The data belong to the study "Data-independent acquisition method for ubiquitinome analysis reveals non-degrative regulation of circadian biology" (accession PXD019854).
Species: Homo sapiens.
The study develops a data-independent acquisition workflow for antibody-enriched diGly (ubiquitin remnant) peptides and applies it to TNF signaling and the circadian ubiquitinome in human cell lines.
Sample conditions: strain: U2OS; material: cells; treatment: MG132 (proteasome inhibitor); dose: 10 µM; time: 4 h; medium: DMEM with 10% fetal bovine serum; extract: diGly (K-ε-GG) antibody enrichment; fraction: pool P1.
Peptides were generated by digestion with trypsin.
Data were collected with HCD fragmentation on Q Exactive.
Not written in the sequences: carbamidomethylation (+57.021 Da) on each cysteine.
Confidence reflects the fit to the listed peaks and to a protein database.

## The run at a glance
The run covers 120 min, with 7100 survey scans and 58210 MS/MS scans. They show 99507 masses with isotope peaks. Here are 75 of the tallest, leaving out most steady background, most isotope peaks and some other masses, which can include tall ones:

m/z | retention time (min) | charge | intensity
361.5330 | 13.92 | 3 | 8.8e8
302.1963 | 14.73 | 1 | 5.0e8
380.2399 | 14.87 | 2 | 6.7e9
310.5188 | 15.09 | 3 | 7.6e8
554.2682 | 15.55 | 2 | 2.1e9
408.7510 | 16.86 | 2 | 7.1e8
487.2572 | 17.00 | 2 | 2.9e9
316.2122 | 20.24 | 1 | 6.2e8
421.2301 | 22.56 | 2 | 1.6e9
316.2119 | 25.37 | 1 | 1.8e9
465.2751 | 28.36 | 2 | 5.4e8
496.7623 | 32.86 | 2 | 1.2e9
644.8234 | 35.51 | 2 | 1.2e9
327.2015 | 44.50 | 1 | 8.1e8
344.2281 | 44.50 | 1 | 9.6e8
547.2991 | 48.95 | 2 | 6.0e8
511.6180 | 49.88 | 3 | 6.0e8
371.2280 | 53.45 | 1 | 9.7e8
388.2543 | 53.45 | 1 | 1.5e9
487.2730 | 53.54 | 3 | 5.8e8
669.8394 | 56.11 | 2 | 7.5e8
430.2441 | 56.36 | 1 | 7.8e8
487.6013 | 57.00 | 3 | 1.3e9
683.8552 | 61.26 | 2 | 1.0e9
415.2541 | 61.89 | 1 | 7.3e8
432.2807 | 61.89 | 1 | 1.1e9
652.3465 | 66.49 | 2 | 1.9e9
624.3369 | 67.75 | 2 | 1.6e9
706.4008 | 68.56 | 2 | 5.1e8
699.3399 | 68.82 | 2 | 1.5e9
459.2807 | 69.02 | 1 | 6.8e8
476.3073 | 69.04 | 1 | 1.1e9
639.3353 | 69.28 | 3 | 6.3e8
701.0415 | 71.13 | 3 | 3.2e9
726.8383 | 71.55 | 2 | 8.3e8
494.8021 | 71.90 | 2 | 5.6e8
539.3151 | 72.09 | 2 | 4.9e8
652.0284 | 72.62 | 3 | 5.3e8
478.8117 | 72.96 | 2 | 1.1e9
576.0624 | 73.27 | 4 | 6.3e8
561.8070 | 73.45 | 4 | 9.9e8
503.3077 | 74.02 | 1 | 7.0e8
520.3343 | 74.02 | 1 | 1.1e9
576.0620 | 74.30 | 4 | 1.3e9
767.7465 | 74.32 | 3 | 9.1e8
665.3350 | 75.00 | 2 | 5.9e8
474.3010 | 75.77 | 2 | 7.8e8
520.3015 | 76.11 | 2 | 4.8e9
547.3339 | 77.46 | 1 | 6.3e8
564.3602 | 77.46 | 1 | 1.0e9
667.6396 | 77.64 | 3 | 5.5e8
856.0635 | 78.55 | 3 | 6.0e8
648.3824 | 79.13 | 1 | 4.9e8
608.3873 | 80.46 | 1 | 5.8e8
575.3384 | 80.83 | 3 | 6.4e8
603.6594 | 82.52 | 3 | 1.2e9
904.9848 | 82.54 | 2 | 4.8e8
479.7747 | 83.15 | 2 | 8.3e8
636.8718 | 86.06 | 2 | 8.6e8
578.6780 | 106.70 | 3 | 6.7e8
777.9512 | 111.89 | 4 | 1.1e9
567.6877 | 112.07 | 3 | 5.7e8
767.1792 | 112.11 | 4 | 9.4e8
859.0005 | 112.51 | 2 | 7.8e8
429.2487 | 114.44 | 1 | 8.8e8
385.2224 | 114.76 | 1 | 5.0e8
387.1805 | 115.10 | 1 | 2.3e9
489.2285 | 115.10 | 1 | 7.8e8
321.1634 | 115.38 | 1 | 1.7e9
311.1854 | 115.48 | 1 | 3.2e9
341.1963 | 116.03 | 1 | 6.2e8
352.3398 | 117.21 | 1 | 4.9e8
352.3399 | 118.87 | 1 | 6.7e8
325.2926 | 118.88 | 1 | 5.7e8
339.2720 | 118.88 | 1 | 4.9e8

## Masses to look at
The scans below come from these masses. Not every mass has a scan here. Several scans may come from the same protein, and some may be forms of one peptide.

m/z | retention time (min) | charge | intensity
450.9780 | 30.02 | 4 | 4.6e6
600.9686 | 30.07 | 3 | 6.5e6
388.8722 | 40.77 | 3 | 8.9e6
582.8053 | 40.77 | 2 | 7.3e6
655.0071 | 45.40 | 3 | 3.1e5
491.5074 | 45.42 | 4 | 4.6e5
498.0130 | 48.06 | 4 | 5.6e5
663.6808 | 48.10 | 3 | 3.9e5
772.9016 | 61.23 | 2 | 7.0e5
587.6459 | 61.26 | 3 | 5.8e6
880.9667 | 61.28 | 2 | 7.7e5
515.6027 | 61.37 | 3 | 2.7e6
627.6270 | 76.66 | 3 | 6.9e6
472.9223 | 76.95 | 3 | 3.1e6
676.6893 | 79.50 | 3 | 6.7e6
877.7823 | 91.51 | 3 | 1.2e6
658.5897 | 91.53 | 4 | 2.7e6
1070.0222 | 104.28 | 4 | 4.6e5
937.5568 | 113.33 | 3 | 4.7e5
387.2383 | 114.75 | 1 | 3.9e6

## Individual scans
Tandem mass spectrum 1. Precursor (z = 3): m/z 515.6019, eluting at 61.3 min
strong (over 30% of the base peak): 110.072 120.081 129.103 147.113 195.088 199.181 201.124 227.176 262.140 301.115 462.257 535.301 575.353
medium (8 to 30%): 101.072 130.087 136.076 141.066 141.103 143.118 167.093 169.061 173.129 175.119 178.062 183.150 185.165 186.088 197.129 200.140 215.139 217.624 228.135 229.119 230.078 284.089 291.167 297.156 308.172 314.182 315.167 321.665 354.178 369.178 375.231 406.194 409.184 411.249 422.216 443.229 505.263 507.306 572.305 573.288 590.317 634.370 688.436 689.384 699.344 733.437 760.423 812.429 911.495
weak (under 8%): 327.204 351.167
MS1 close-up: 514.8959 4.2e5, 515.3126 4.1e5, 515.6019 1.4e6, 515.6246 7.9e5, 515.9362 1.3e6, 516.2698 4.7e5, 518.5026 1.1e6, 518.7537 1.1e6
Explained peaks: 147.113: y1 | 262.140: y2 | 462.257: y4 | 590.317: y5 | 689.384: y6 | 760.423: y7 | 186.088: b2 | 301.115: b3 | 129.103: y1-H2O | 130.087: y1-NH3 | 572.305: y5-H2O | 573.288: y5-NH3 | 169.061: b2-NH3 | 284.089: b3-NH3 | 297.156: int(VQS-H2O) | 315.167: int(VQS) | 443.229: int(EK(+114.04)A) | 101.072: Imm-Q
Assignment: ANDIEK(+114.04)AVQSLDK
Confidence: almost certain
Protein: Actin-related protein 2/3 complex subunit 5 (ARPC5, O15511)

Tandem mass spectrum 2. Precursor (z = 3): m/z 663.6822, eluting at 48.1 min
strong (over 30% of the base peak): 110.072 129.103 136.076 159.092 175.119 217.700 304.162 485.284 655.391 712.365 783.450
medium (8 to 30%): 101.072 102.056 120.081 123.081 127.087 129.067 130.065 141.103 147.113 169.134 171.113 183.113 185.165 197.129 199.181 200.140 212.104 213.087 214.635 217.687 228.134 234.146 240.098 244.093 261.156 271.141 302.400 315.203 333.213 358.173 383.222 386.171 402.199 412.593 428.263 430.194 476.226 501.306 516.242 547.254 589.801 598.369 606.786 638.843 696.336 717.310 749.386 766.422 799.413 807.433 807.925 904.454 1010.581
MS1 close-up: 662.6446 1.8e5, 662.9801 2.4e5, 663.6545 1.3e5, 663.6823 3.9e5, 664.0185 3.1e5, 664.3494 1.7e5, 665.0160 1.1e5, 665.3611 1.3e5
Explained peaks: 175.119: y1 | 428.263: y4 | 214.635: y4++ | 485.284: y5 | 598.369: y6 | 655.391: y7 | 783.450: y8 | 1010.581: y10 | 638.843: y12++ | 358.173: b2 | 547.254: b8++ | 696.336: b11++ | 766.422: y8-NH3 | 807.433: y15-H2O++ | 807.925: y15-NH3++ | 212.104: int(GPG) | 228.134: int(GLG) | 101.072: Imm-Q | 102.056: Imm-E | 110.072: Imm-H
Assignment: DK(+114.04)QNLHENLQGLGPGVR
Confidence: almost certain
Protein: Paladin (PALD1, Q9ULE6)

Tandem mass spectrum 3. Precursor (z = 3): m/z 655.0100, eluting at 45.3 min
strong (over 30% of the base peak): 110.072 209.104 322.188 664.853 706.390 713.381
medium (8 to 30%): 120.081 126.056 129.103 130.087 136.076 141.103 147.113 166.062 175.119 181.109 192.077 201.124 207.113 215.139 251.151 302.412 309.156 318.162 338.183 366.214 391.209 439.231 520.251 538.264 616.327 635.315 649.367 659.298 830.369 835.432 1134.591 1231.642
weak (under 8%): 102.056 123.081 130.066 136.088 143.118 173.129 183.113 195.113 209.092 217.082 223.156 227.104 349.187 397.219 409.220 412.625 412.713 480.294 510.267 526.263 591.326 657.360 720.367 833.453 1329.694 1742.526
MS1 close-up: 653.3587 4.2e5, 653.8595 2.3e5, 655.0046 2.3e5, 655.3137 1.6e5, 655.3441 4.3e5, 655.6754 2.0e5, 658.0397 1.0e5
Explained peaks: 175.119: y1 | 338.183: y2 | 439.231: y3 | 649.367: y5 | 706.390: y6 | 835.432: y7 | 1134.591: y9 | 1231.642: y10 | 616.327: y10++ | 664.853: y11++ | 713.381: y12++ | 209.104: b2 | 322.188: b3 | 409.220: b4 | 538.264: b5 | 635.315: b6 | 318.162: b6++ | 391.209: b4-H2O | 520.251: b5-H2O | 309.156: b6-H2O++ | 181.109: a2 | 510.267: a5 | 173.129: int(LS-CO) | 183.113: int(LS-H2O) | 195.113: int(PP) | 201.124: int(LS) | 209.092: int(EP-H2O) | 215.139: int(LT) | 217.082: int(SE) | 223.156: int(HL-CO) | 227.104: int(EP) | 251.151: int(HL) | 349.187: int(PPPG) | 397.219: int(PGK(+114.04)) | 526.263: int(PGK(+114.04)E) | 591.326: int(PPPGK(+114.04)) | 720.367: int(PPPGK(+114.04)E) | 102.056: Imm-E | 110.072: Imm-H | 136.076: Imm-Y
Assignment: AHLSEPPPGK(+114.04)EGPLTYR
Confidence: almost certain
Protein: Paladin (PALD1, Q9ULE6)

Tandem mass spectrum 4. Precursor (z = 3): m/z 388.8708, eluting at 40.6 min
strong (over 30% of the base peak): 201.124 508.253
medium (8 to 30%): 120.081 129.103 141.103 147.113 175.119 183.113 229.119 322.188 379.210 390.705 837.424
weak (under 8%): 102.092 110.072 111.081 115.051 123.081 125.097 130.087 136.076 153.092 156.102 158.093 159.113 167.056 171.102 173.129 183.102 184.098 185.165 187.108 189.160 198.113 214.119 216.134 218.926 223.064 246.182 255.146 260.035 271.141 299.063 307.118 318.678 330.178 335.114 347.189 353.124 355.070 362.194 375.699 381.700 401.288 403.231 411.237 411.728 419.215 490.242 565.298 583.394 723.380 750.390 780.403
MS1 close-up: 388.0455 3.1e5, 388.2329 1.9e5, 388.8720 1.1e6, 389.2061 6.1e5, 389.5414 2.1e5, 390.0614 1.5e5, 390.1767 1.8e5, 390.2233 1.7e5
Explained peaks: 175.119: y1 | 322.188: y2 | 379.210: y3 | 508.253: y4 | 750.390: y5 | 375.699: y5++ | 837.424: y6 | 419.215: y6++ | 229.119: b2 | 158.093: y1-NH3 | 490.242: y4-H2O | 201.124: a2 | 159.113: int(VS-CO) | 187.108: int(VS) | 330.178: int(SK(+114.04)) | 120.081: Imm-F
Assignment: DLVSK(+114.04)EGFR
Confidence: almost certain
Protein: Galactokinase (GALK1, P51570)

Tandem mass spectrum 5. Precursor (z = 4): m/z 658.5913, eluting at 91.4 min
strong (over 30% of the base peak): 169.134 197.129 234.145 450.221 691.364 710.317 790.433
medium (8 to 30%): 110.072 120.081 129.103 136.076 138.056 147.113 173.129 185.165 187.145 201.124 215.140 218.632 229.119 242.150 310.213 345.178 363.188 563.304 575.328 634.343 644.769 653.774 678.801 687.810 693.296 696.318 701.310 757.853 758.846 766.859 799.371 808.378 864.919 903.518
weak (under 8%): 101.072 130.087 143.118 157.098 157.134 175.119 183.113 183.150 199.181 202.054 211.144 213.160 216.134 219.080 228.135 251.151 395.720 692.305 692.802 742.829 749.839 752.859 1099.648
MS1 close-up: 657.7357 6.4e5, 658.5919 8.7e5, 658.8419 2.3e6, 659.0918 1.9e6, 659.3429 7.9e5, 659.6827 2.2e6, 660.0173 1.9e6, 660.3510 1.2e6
Explained peaks: 147.113: y1 | 234.145: y2 | 363.188: y3 | 450.221: y4 | 563.304: y5 | 634.343: y6 | 691.364: y7 | 790.433: y8 | 395.720: y8++ | 903.518: y9 | 1099.648: y11 | 219.080: b2 | 653.774: b10++ | 710.317: b11++ | 766.859: b12++ | 864.919: b14++ | 129.103: y1-H2O | 130.087: y1-NH3 | 216.134: y2-H2O | 345.178: y3-H2O | 644.769: b10-H2O++ | 701.310: b11-H2O++ | 757.853: b12-H2O++ | 157.098: int(VG) | 169.134: int(PV-CO) | 173.129: int(LS-CO) | 183.113: int(LS-H2O) | 183.150: int(IP-CO) | 185.165: int(VL-CO) | 187.145: int(TI-CO) | 197.129: int(PV) | 201.124: int(LS) | 211.144: int(IP) | 213.160: int(VL) | 215.140: int(TI) | 228.135: int(VGA) | 242.150: int(GAL) | 310.213: int(IPV) | 110.072: Imm-H | 120.081: Imm-F
Assignment: AM(+15.99)ESHK(+114.04)DEFTIIPVLVGALSESK
Confidence: almost certain
Protein: Protein MEMO1 (MEMO1, Q9Y316)

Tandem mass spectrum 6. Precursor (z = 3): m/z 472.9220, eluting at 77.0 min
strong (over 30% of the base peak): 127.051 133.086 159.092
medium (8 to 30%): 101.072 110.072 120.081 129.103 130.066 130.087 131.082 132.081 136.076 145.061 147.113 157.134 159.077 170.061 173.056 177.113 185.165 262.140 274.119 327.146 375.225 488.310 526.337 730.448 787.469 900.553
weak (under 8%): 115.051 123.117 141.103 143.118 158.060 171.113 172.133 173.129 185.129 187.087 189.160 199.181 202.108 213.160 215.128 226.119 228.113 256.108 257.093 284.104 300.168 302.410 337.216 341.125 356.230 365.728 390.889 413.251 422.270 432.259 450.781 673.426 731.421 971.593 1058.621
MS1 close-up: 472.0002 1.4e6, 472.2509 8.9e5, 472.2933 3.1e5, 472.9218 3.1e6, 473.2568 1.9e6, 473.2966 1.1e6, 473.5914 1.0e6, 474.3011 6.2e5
Explained peaks: 147.113: y1 | 262.140: y2 | 375.225: y3 | 488.310: y4 | 730.448: y5 | 365.728: y5++ | 787.469: y6 | 900.553: y7 | 450.781: y7++ | 971.593: y8 | 1058.621: y9 | 173.056: b2 | 129.103: y1-H2O | 130.087: y1-NH3 | 341.125: b3-H2O | 145.061: a2 | 131.082: int(SA-CO) | 143.118: int(LG-CO) | 157.134: int(AL-CO) | 159.077: int(SA) | 171.113: int(LG) | 185.129: int(AL) | 256.108: int(WS-H2O) | 274.119: int(WS) | 300.168: int(GK(+114.04)) | 356.230: int(K(+114.04)L) | 413.251: int(LGK(+114.04)) | 526.337: int(LGK(+114.04)L) | 159.092: Imm-W
Assignment: GDWSALGK(+114.04)LLDK
Confidence: almost certain
Protein: Gap junction alpha-1 protein (GJA1, P17302)

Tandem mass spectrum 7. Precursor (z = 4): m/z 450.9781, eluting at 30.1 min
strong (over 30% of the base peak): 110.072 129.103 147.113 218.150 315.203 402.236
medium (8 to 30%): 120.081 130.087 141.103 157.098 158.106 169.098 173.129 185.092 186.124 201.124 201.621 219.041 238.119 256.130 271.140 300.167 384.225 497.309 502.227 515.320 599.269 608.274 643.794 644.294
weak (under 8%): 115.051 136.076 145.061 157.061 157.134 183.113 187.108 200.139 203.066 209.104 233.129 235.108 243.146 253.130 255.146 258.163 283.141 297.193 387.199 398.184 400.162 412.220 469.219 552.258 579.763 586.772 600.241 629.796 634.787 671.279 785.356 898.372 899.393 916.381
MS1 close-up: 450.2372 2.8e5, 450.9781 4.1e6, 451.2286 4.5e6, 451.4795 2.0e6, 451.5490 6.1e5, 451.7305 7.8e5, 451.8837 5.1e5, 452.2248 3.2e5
Explained peaks: 147.113: y1 | 218.150: y2 | 315.203: y3 | 158.106: y3++ | 402.236: y4 | 201.621: y4++ | 515.320: y5 | 258.163: y5++ | 300.167: b2 | 387.199: b3 | 502.227: b4 | 579.763: b10++ | 608.274: b11++ | 643.794: b12++ | 129.103: y1-H2O | 130.087: y1-NH3 | 200.139: y2-H2O | 201.124: y2-NH3 | 297.193: y3-H2O | 384.225: y4-H2O | 497.309: y5-H2O | 283.141: b2-NH3 | 634.787: b12-H2O++ | 141.103: int(PA-CO) | 145.061: int(SG) | 157.098: int(SP-CO) | 169.098: int(PA) | 185.092: int(SP) | 203.066: int(SD) | 209.104: int(HA) | 238.119: int(SPA-H2O) | 256.130: int(SPA) | 398.184: int(PYH) | 469.219: int(PYHA) | 110.072: Imm-H | 136.076: Imm-Y | 644.294: b12++ isotope
Assignment: GK(+114.04)SDPYHATSGALSPAK
Confidence: almost certain
Protein: Gap junction alpha-1 protein (GJA1, P17302)

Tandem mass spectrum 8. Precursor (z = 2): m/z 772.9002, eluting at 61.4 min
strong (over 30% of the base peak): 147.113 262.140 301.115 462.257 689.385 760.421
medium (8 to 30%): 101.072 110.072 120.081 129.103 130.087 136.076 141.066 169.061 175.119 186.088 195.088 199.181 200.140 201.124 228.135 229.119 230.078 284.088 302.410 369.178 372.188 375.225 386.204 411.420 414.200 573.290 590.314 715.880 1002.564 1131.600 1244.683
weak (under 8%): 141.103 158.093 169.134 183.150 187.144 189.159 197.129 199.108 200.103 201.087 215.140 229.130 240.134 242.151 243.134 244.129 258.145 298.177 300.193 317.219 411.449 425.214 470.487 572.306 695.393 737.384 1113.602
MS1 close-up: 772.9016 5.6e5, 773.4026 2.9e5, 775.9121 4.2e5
The same neutral mass as scan 1, at another charge and at about the same time. Recurring here: scan 1's b2, b3, y1, y2, y4, y5, y6 and y7.
Explained peaks: 147.113: y1 | 262.140: y2 | 375.225: y3 | 462.257: y4 | 590.314: y5 | 689.385: y6 | 760.421: y7 | 1002.564: y8 | 1131.600: y9 | 1244.683: y10 | 737.384: y12++ | 186.088: b2 | 301.115: b3 | 414.200: b4 | 129.103: y1-H2O | 130.087: y1-NH3 | 244.129: y2-H2O | 572.306: y5-H2O | 573.290: y5-NH3 | 1113.602: y9-H2O | 169.061: b2-NH3 | 284.088: b3-NH3 | 158.093: a2 | 386.204: a4 | 200.140: int(VQ-CO) | 201.124: int(SL) | 215.140: int(IE-CO) | 228.135: int(VQ) | 229.119: int(DI) | 230.078: int(ND) | 243.134: int(IE) | 372.188: int(EK(+114.04)) | 101.072: Imm-Q
Assignment: ANDIEK(+114.04)AVQSLDK
Confidence: almost certain
Protein: Actin-related protein 2/3 complex subunit 5 (ARPC5, O15511)

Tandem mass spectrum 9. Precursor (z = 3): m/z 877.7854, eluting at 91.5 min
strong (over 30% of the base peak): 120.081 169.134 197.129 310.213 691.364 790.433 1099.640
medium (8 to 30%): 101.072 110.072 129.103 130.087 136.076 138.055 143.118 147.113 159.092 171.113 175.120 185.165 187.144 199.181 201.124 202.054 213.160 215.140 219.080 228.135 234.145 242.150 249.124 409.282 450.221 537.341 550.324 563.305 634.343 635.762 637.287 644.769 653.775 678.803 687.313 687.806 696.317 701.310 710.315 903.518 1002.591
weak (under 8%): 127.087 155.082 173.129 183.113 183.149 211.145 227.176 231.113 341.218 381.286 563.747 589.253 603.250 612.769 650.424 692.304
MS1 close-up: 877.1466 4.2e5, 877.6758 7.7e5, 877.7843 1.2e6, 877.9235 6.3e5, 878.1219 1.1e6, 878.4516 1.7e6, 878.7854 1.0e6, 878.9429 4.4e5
Same neutral mass as scan 5, at another charge and at about the same time. Recurring here: that scan's y2, y4, y5, y6, y7, y8, y9 and y11.
Explained peaks: 147.113: y1 | 234.145: y2 | 450.221: y4 | 563.305: y5 | 634.343: y6 | 691.364: y7 | 790.433: y8 | 903.518: y9 | 1002.591: y10 | 1099.640: y11 | 550.324: y11++ | 219.080: b2 | 603.250: b9++ | 653.775: b10++ | 710.315: b11++ | 129.103: y1-H2O | 130.087: y1-NH3 | 155.082: b2-CH4SO | 644.769: b10-H2O++ | 701.310: b11-H2O++ | 169.134: int(PV-CO) | 173.129: int(LS-CO) | 183.113: int(LS-H2O) | 183.149: int(IP-CO) | 185.165: int(VL-CO) | 187.144: int(TI-CO) | 197.129: int(PV) | 199.181: int(II-CO) | 201.124: int(LS) | 211.145: int(IP) | 213.160: int(VL) | 215.140: int(TI) | 227.176: int(II) | 228.135: int(VGA) | 231.113: int(FT-H2O) | 242.150: int(GAL) | 249.124: int(FT) | 310.213: int(IPV) | 341.218: int(LVGA) | 409.282: int(PVLV) | 537.341: int(PVLVGA) | 110.072: Imm-H | 120.081: Imm-F
Assignment: AM(+15.99)ESHK(+114.04)DEFTIIPVLVGALSESK
Confidence: almost certain
Protein: Protein MEMO1 (MEMO1, Q9Y316)

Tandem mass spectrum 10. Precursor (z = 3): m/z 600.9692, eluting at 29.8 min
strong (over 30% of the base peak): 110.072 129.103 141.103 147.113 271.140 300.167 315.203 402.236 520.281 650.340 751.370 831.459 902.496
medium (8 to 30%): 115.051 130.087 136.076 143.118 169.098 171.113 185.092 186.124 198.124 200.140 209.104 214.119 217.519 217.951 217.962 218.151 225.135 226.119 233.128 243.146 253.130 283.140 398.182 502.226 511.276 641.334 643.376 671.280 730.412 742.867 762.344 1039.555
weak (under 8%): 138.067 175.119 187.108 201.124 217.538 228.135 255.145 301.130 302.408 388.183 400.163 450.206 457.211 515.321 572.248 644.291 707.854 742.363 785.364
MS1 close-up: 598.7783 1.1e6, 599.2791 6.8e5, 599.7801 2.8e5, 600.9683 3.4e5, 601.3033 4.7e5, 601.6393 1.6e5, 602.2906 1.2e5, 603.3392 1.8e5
The same neutral mass as scan 7, at another charge and at about the same time. Shared peaks include scan 7's b2, b4, y1, y2, y3, y4 and y5.
Explained peaks: 147.113: y1 | 218.151: y2 | 315.203: y3 | 402.236: y4 | 515.321: y5 | 643.376: y7 | 730.412: y8 | 831.459: y9 | 902.496: y10 | 1039.555: y11 | 520.281: y11++ | 650.340: y13++ | 707.854: y14++ | 751.370: y15++ | 300.167: b2 | 502.226: b4 | 762.344: b6 | 450.206: b7++ | 129.103: y1-H2O | 130.087: y1-NH3 | 200.140: y2-H2O | 201.124: y2-NH3 | 511.276: y11-H2O++ | 641.334: y13-H2O++ | 742.363: y15-H2O++ | 283.140: b2-NH3 | 141.103: int(PA-CO) | 169.098: int(PA) | 185.092: int(SP) | 209.104: int(HA) | 301.130: int(YH) | 398.182: int(PYH) | 110.072: Imm-H | 136.076: Imm-Y | 742.867: y15-H2O++ isotope
Assignment: GK(+114.04)SDPYHATSGALSPAK
Confidence: almost certain
Protein: Gap junction alpha-1 protein (GJA1, P17302)

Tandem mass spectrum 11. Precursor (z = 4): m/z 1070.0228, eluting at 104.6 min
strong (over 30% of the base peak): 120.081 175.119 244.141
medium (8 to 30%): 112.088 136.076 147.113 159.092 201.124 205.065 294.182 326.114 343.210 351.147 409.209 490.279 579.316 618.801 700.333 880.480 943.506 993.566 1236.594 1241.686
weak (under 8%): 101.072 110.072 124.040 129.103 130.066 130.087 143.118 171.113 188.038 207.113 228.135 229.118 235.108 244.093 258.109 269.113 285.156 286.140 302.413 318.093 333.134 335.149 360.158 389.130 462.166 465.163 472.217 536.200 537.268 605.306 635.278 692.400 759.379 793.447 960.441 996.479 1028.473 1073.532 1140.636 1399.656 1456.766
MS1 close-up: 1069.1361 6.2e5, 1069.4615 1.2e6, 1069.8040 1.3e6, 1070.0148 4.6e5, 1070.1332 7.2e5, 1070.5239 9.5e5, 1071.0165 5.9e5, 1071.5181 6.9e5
Explained peaks: no ion series assigned
Assignment: unidentified

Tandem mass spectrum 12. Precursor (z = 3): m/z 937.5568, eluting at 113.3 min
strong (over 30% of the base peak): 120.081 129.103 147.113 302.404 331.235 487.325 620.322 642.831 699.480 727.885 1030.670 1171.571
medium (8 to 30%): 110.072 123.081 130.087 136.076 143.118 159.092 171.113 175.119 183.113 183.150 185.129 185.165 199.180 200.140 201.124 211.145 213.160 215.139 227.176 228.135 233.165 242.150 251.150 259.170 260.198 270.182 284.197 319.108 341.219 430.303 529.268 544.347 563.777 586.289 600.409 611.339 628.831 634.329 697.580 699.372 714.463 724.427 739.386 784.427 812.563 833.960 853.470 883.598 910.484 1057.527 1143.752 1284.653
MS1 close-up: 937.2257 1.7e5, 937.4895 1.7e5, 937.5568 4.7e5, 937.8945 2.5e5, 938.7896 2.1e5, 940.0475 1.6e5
Explained peaks: 147.113: y1 | 260.198: y2 | 331.235: y3 | 430.303: y4 | 487.325: y5 | 600.409: y6 | 699.480: y7 | 812.563: y8 | 883.598: y9 | 1030.670: y10 | 1143.752: y11 | 211.145: b2 | 611.339: b6 | 724.427: b7 | 853.470: b8 | 910.484: b9 | 1057.527: b10 | 1171.571: b11 | 1284.653: b12 | 129.103: y1-H2O | 130.087: y1-NH3 | 183.150: a2 | 228.135: int(GVA) | 270.182: int(GLV) | 284.197: int(ILG) | 319.108: int(GM(+15.99)N) | 341.219: int(NIL) | 120.081: Imm-F
Assignment: IPIGTEIEGM(+15.99)NILGLVLFALVLGVALK at M+1
Confidence: highly likely
Protein: Neutral amino acid transporter A (SLC1A4, P43007)

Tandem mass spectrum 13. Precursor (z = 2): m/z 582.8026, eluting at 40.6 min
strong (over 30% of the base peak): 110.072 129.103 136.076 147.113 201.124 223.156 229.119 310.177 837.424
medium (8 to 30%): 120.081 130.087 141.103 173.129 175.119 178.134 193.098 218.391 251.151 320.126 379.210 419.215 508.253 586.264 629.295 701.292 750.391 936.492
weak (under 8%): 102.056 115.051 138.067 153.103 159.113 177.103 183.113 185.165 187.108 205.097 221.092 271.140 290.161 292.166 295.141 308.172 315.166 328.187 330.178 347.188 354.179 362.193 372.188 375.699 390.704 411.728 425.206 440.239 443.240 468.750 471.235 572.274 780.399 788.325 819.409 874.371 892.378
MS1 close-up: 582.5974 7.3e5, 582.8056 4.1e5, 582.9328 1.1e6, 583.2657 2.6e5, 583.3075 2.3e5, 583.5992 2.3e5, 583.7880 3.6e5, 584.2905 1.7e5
Same neutral mass as scan 4, in a different charge state and at about the same time. Recurring here: scan 4's b2, y1, y3, y4, y5, y5++, y6 and y6++.
Explained peaks: 175.119: y1 | 379.210: y3 | 508.253: y4 | 750.391: y5 | 375.699: y5++ | 837.424: y6 | 419.215: y6++ | 936.492: y7 | 468.750: y7++ | 229.119: b2 | 328.187: b3 | 819.409: y6-H2O | 310.177: b3-H2O | 201.124: a2 | 159.113: int(VS-CO) | 177.103: int(GF-CO) | 187.108: int(VS) | 205.097: int(GF) | 330.178: int(SK(+114.04)) | 354.179: int(K(+114.04)E-H2O) | 372.188: int(K(+114.04)E) | 102.056: Imm-E | 120.081: Imm-F
Assignment: DLVSK(+114.04)EGFR
Confidence: almost certain
Protein: Galactokinase (GALK1, P51570)

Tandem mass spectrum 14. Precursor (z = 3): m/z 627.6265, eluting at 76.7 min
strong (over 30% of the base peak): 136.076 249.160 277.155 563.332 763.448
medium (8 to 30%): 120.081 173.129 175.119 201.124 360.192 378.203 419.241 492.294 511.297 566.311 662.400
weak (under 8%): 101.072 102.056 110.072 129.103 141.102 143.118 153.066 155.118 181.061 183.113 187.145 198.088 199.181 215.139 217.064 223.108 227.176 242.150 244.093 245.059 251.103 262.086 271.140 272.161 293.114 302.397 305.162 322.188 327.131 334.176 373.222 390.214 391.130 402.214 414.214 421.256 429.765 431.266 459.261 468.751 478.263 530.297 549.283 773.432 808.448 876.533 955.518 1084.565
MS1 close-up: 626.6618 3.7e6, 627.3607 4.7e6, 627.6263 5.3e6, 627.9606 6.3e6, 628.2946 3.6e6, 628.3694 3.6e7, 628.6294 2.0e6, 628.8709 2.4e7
Explained peaks: 175.119: y1 | 322.188: y2 | 419.241: y3 | 566.311: y4 | 808.448: y5 | 955.518: y6 | 478.263: y6++ | 1084.565: y7 | 262.086: b2 | 391.130: b3 | 305.162: y2-NH3 | 402.214: y3-NH3 | 549.283: y4-NH3 | 198.088: b2-CH4SO | 245.059: b2-NH3 | 327.131: b3-CH4SO | 102.056: Imm-E | 120.081: Imm-F | 136.076: Imm-Y
Assignment: M(+15.99)NEGVSYEFK(+114.04)FPFR
Confidence: almost certain
Protein: Signal-induced proliferation-associated 1-like protein 1 (SIPA1L1, O43166)

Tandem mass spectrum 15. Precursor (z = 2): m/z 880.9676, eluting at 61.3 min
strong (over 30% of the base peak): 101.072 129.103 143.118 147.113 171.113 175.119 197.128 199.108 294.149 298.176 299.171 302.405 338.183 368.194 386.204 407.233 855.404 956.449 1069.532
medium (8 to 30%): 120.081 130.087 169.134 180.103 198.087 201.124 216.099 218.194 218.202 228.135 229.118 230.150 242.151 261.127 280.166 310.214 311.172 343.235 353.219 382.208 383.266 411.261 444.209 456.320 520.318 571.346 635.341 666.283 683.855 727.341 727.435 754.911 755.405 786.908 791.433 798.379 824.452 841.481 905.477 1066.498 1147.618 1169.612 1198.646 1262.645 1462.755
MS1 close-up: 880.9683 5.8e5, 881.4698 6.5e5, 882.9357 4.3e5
Explained peaks: 147.113: y1 | 294.149: y2 | 407.233: y3 | 520.318: y4 | 635.341: y5 | 791.433: y7 | 905.477: y8 | 1147.618: y9 | 1262.645: y10 | 1462.755: y12 | 171.113: b2 | 299.171: b3 | 386.204: b4 | 129.103: y1-H2O | 130.087: y1-NH3 | 230.150: y2-CH4SO | 343.235: y3-CH4SO | 456.320: y4-CH4SO | 571.346: y5-CH4SO | 727.435: y7-CH4SO | 841.481: y8-CH4SO | 1198.646: y10-CH4SO | 786.908: y13-H2O++ | 368.194: b4-H2O | 143.118: a2 | 444.209: int(QSLD) | 101.072: Imm-Q
Assignment: AVQSLDK(+114.04)NGVDLLM(+15.99)K
Confidence: almost certain
Protein: Actin-related protein 2/3 complex subunit 5 (ARPC5, O15511)

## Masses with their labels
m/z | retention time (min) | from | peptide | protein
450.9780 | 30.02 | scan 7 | GK(+114.04)SDPYHATSGALSPAK | GJA1
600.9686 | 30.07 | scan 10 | GK(+114.04)SDPYHATSGALSPAK | GJA1
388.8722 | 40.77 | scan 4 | DLVSK(+114.04)EGFR | GALK1
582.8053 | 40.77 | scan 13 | DLVSK(+114.04)EGFR | GALK1
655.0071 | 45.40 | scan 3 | AHLSEPPPGK(+114.04)EGPLTYR | PALD1
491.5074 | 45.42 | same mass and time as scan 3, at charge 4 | AHLSEPPPGK(+114.04)EGPLTYR | PALD1
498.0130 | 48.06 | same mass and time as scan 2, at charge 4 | DK(+114.04)QNLHENLQGLGPGVR | PALD1
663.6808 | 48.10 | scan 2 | DK(+114.04)QNLHENLQGLGPGVR | PALD1
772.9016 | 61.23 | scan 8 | ANDIEK(+114.04)AVQSLDK | ARPC5
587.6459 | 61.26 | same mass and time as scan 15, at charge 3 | AVQSLDK(+114.04)NGVDLLM(+15.99)K | ARPC5
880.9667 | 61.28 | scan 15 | AVQSLDK(+114.04)NGVDLLM(+15.99)K | ARPC5
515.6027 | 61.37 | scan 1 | ANDIEK(+114.04)AVQSLDK | ARPC5
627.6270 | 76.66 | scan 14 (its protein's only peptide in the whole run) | M(+15.99)NEGVSYEFK(+114.04)FPFR | SIPA1L1 (rests on one peptide)
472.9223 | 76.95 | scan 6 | GDWSALGK(+114.04)LLDK | GJA1
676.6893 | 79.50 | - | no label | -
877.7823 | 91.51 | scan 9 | AM(+15.99)ESHK(+114.04)DEFTIIPVLVGALSESK | MEMO1
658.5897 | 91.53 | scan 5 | AM(+15.99)ESHK(+114.04)DEFTIIPVLVGALSESK | MEMO1
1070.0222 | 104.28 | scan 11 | no label | -
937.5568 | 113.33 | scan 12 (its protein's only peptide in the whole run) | IPIGTEIEGM(+15.99)NILGLVLFALVLGVALK at M+1 | SLC1A4 (rests on one peptide)
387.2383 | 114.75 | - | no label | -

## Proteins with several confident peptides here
- Scans 1, 8 and 15: 2 peptides of Actin-related protein 2/3 complex subunit 5 (ARPC5, O15511). These scans cover residues 88-108 of its 151 residues.
- Scans 2 and 3: 2 peptides of Paladin (PALD1, Q9ULE6). These scans cover residues 184-200 and 583-599 of its 856 residues.
- Scans 6, 7 and 10: 2 peptides of Gap junction alpha-1 protein (GJA1, P17302). These scans cover residues 2-13 and 242-258 of its 382 residues.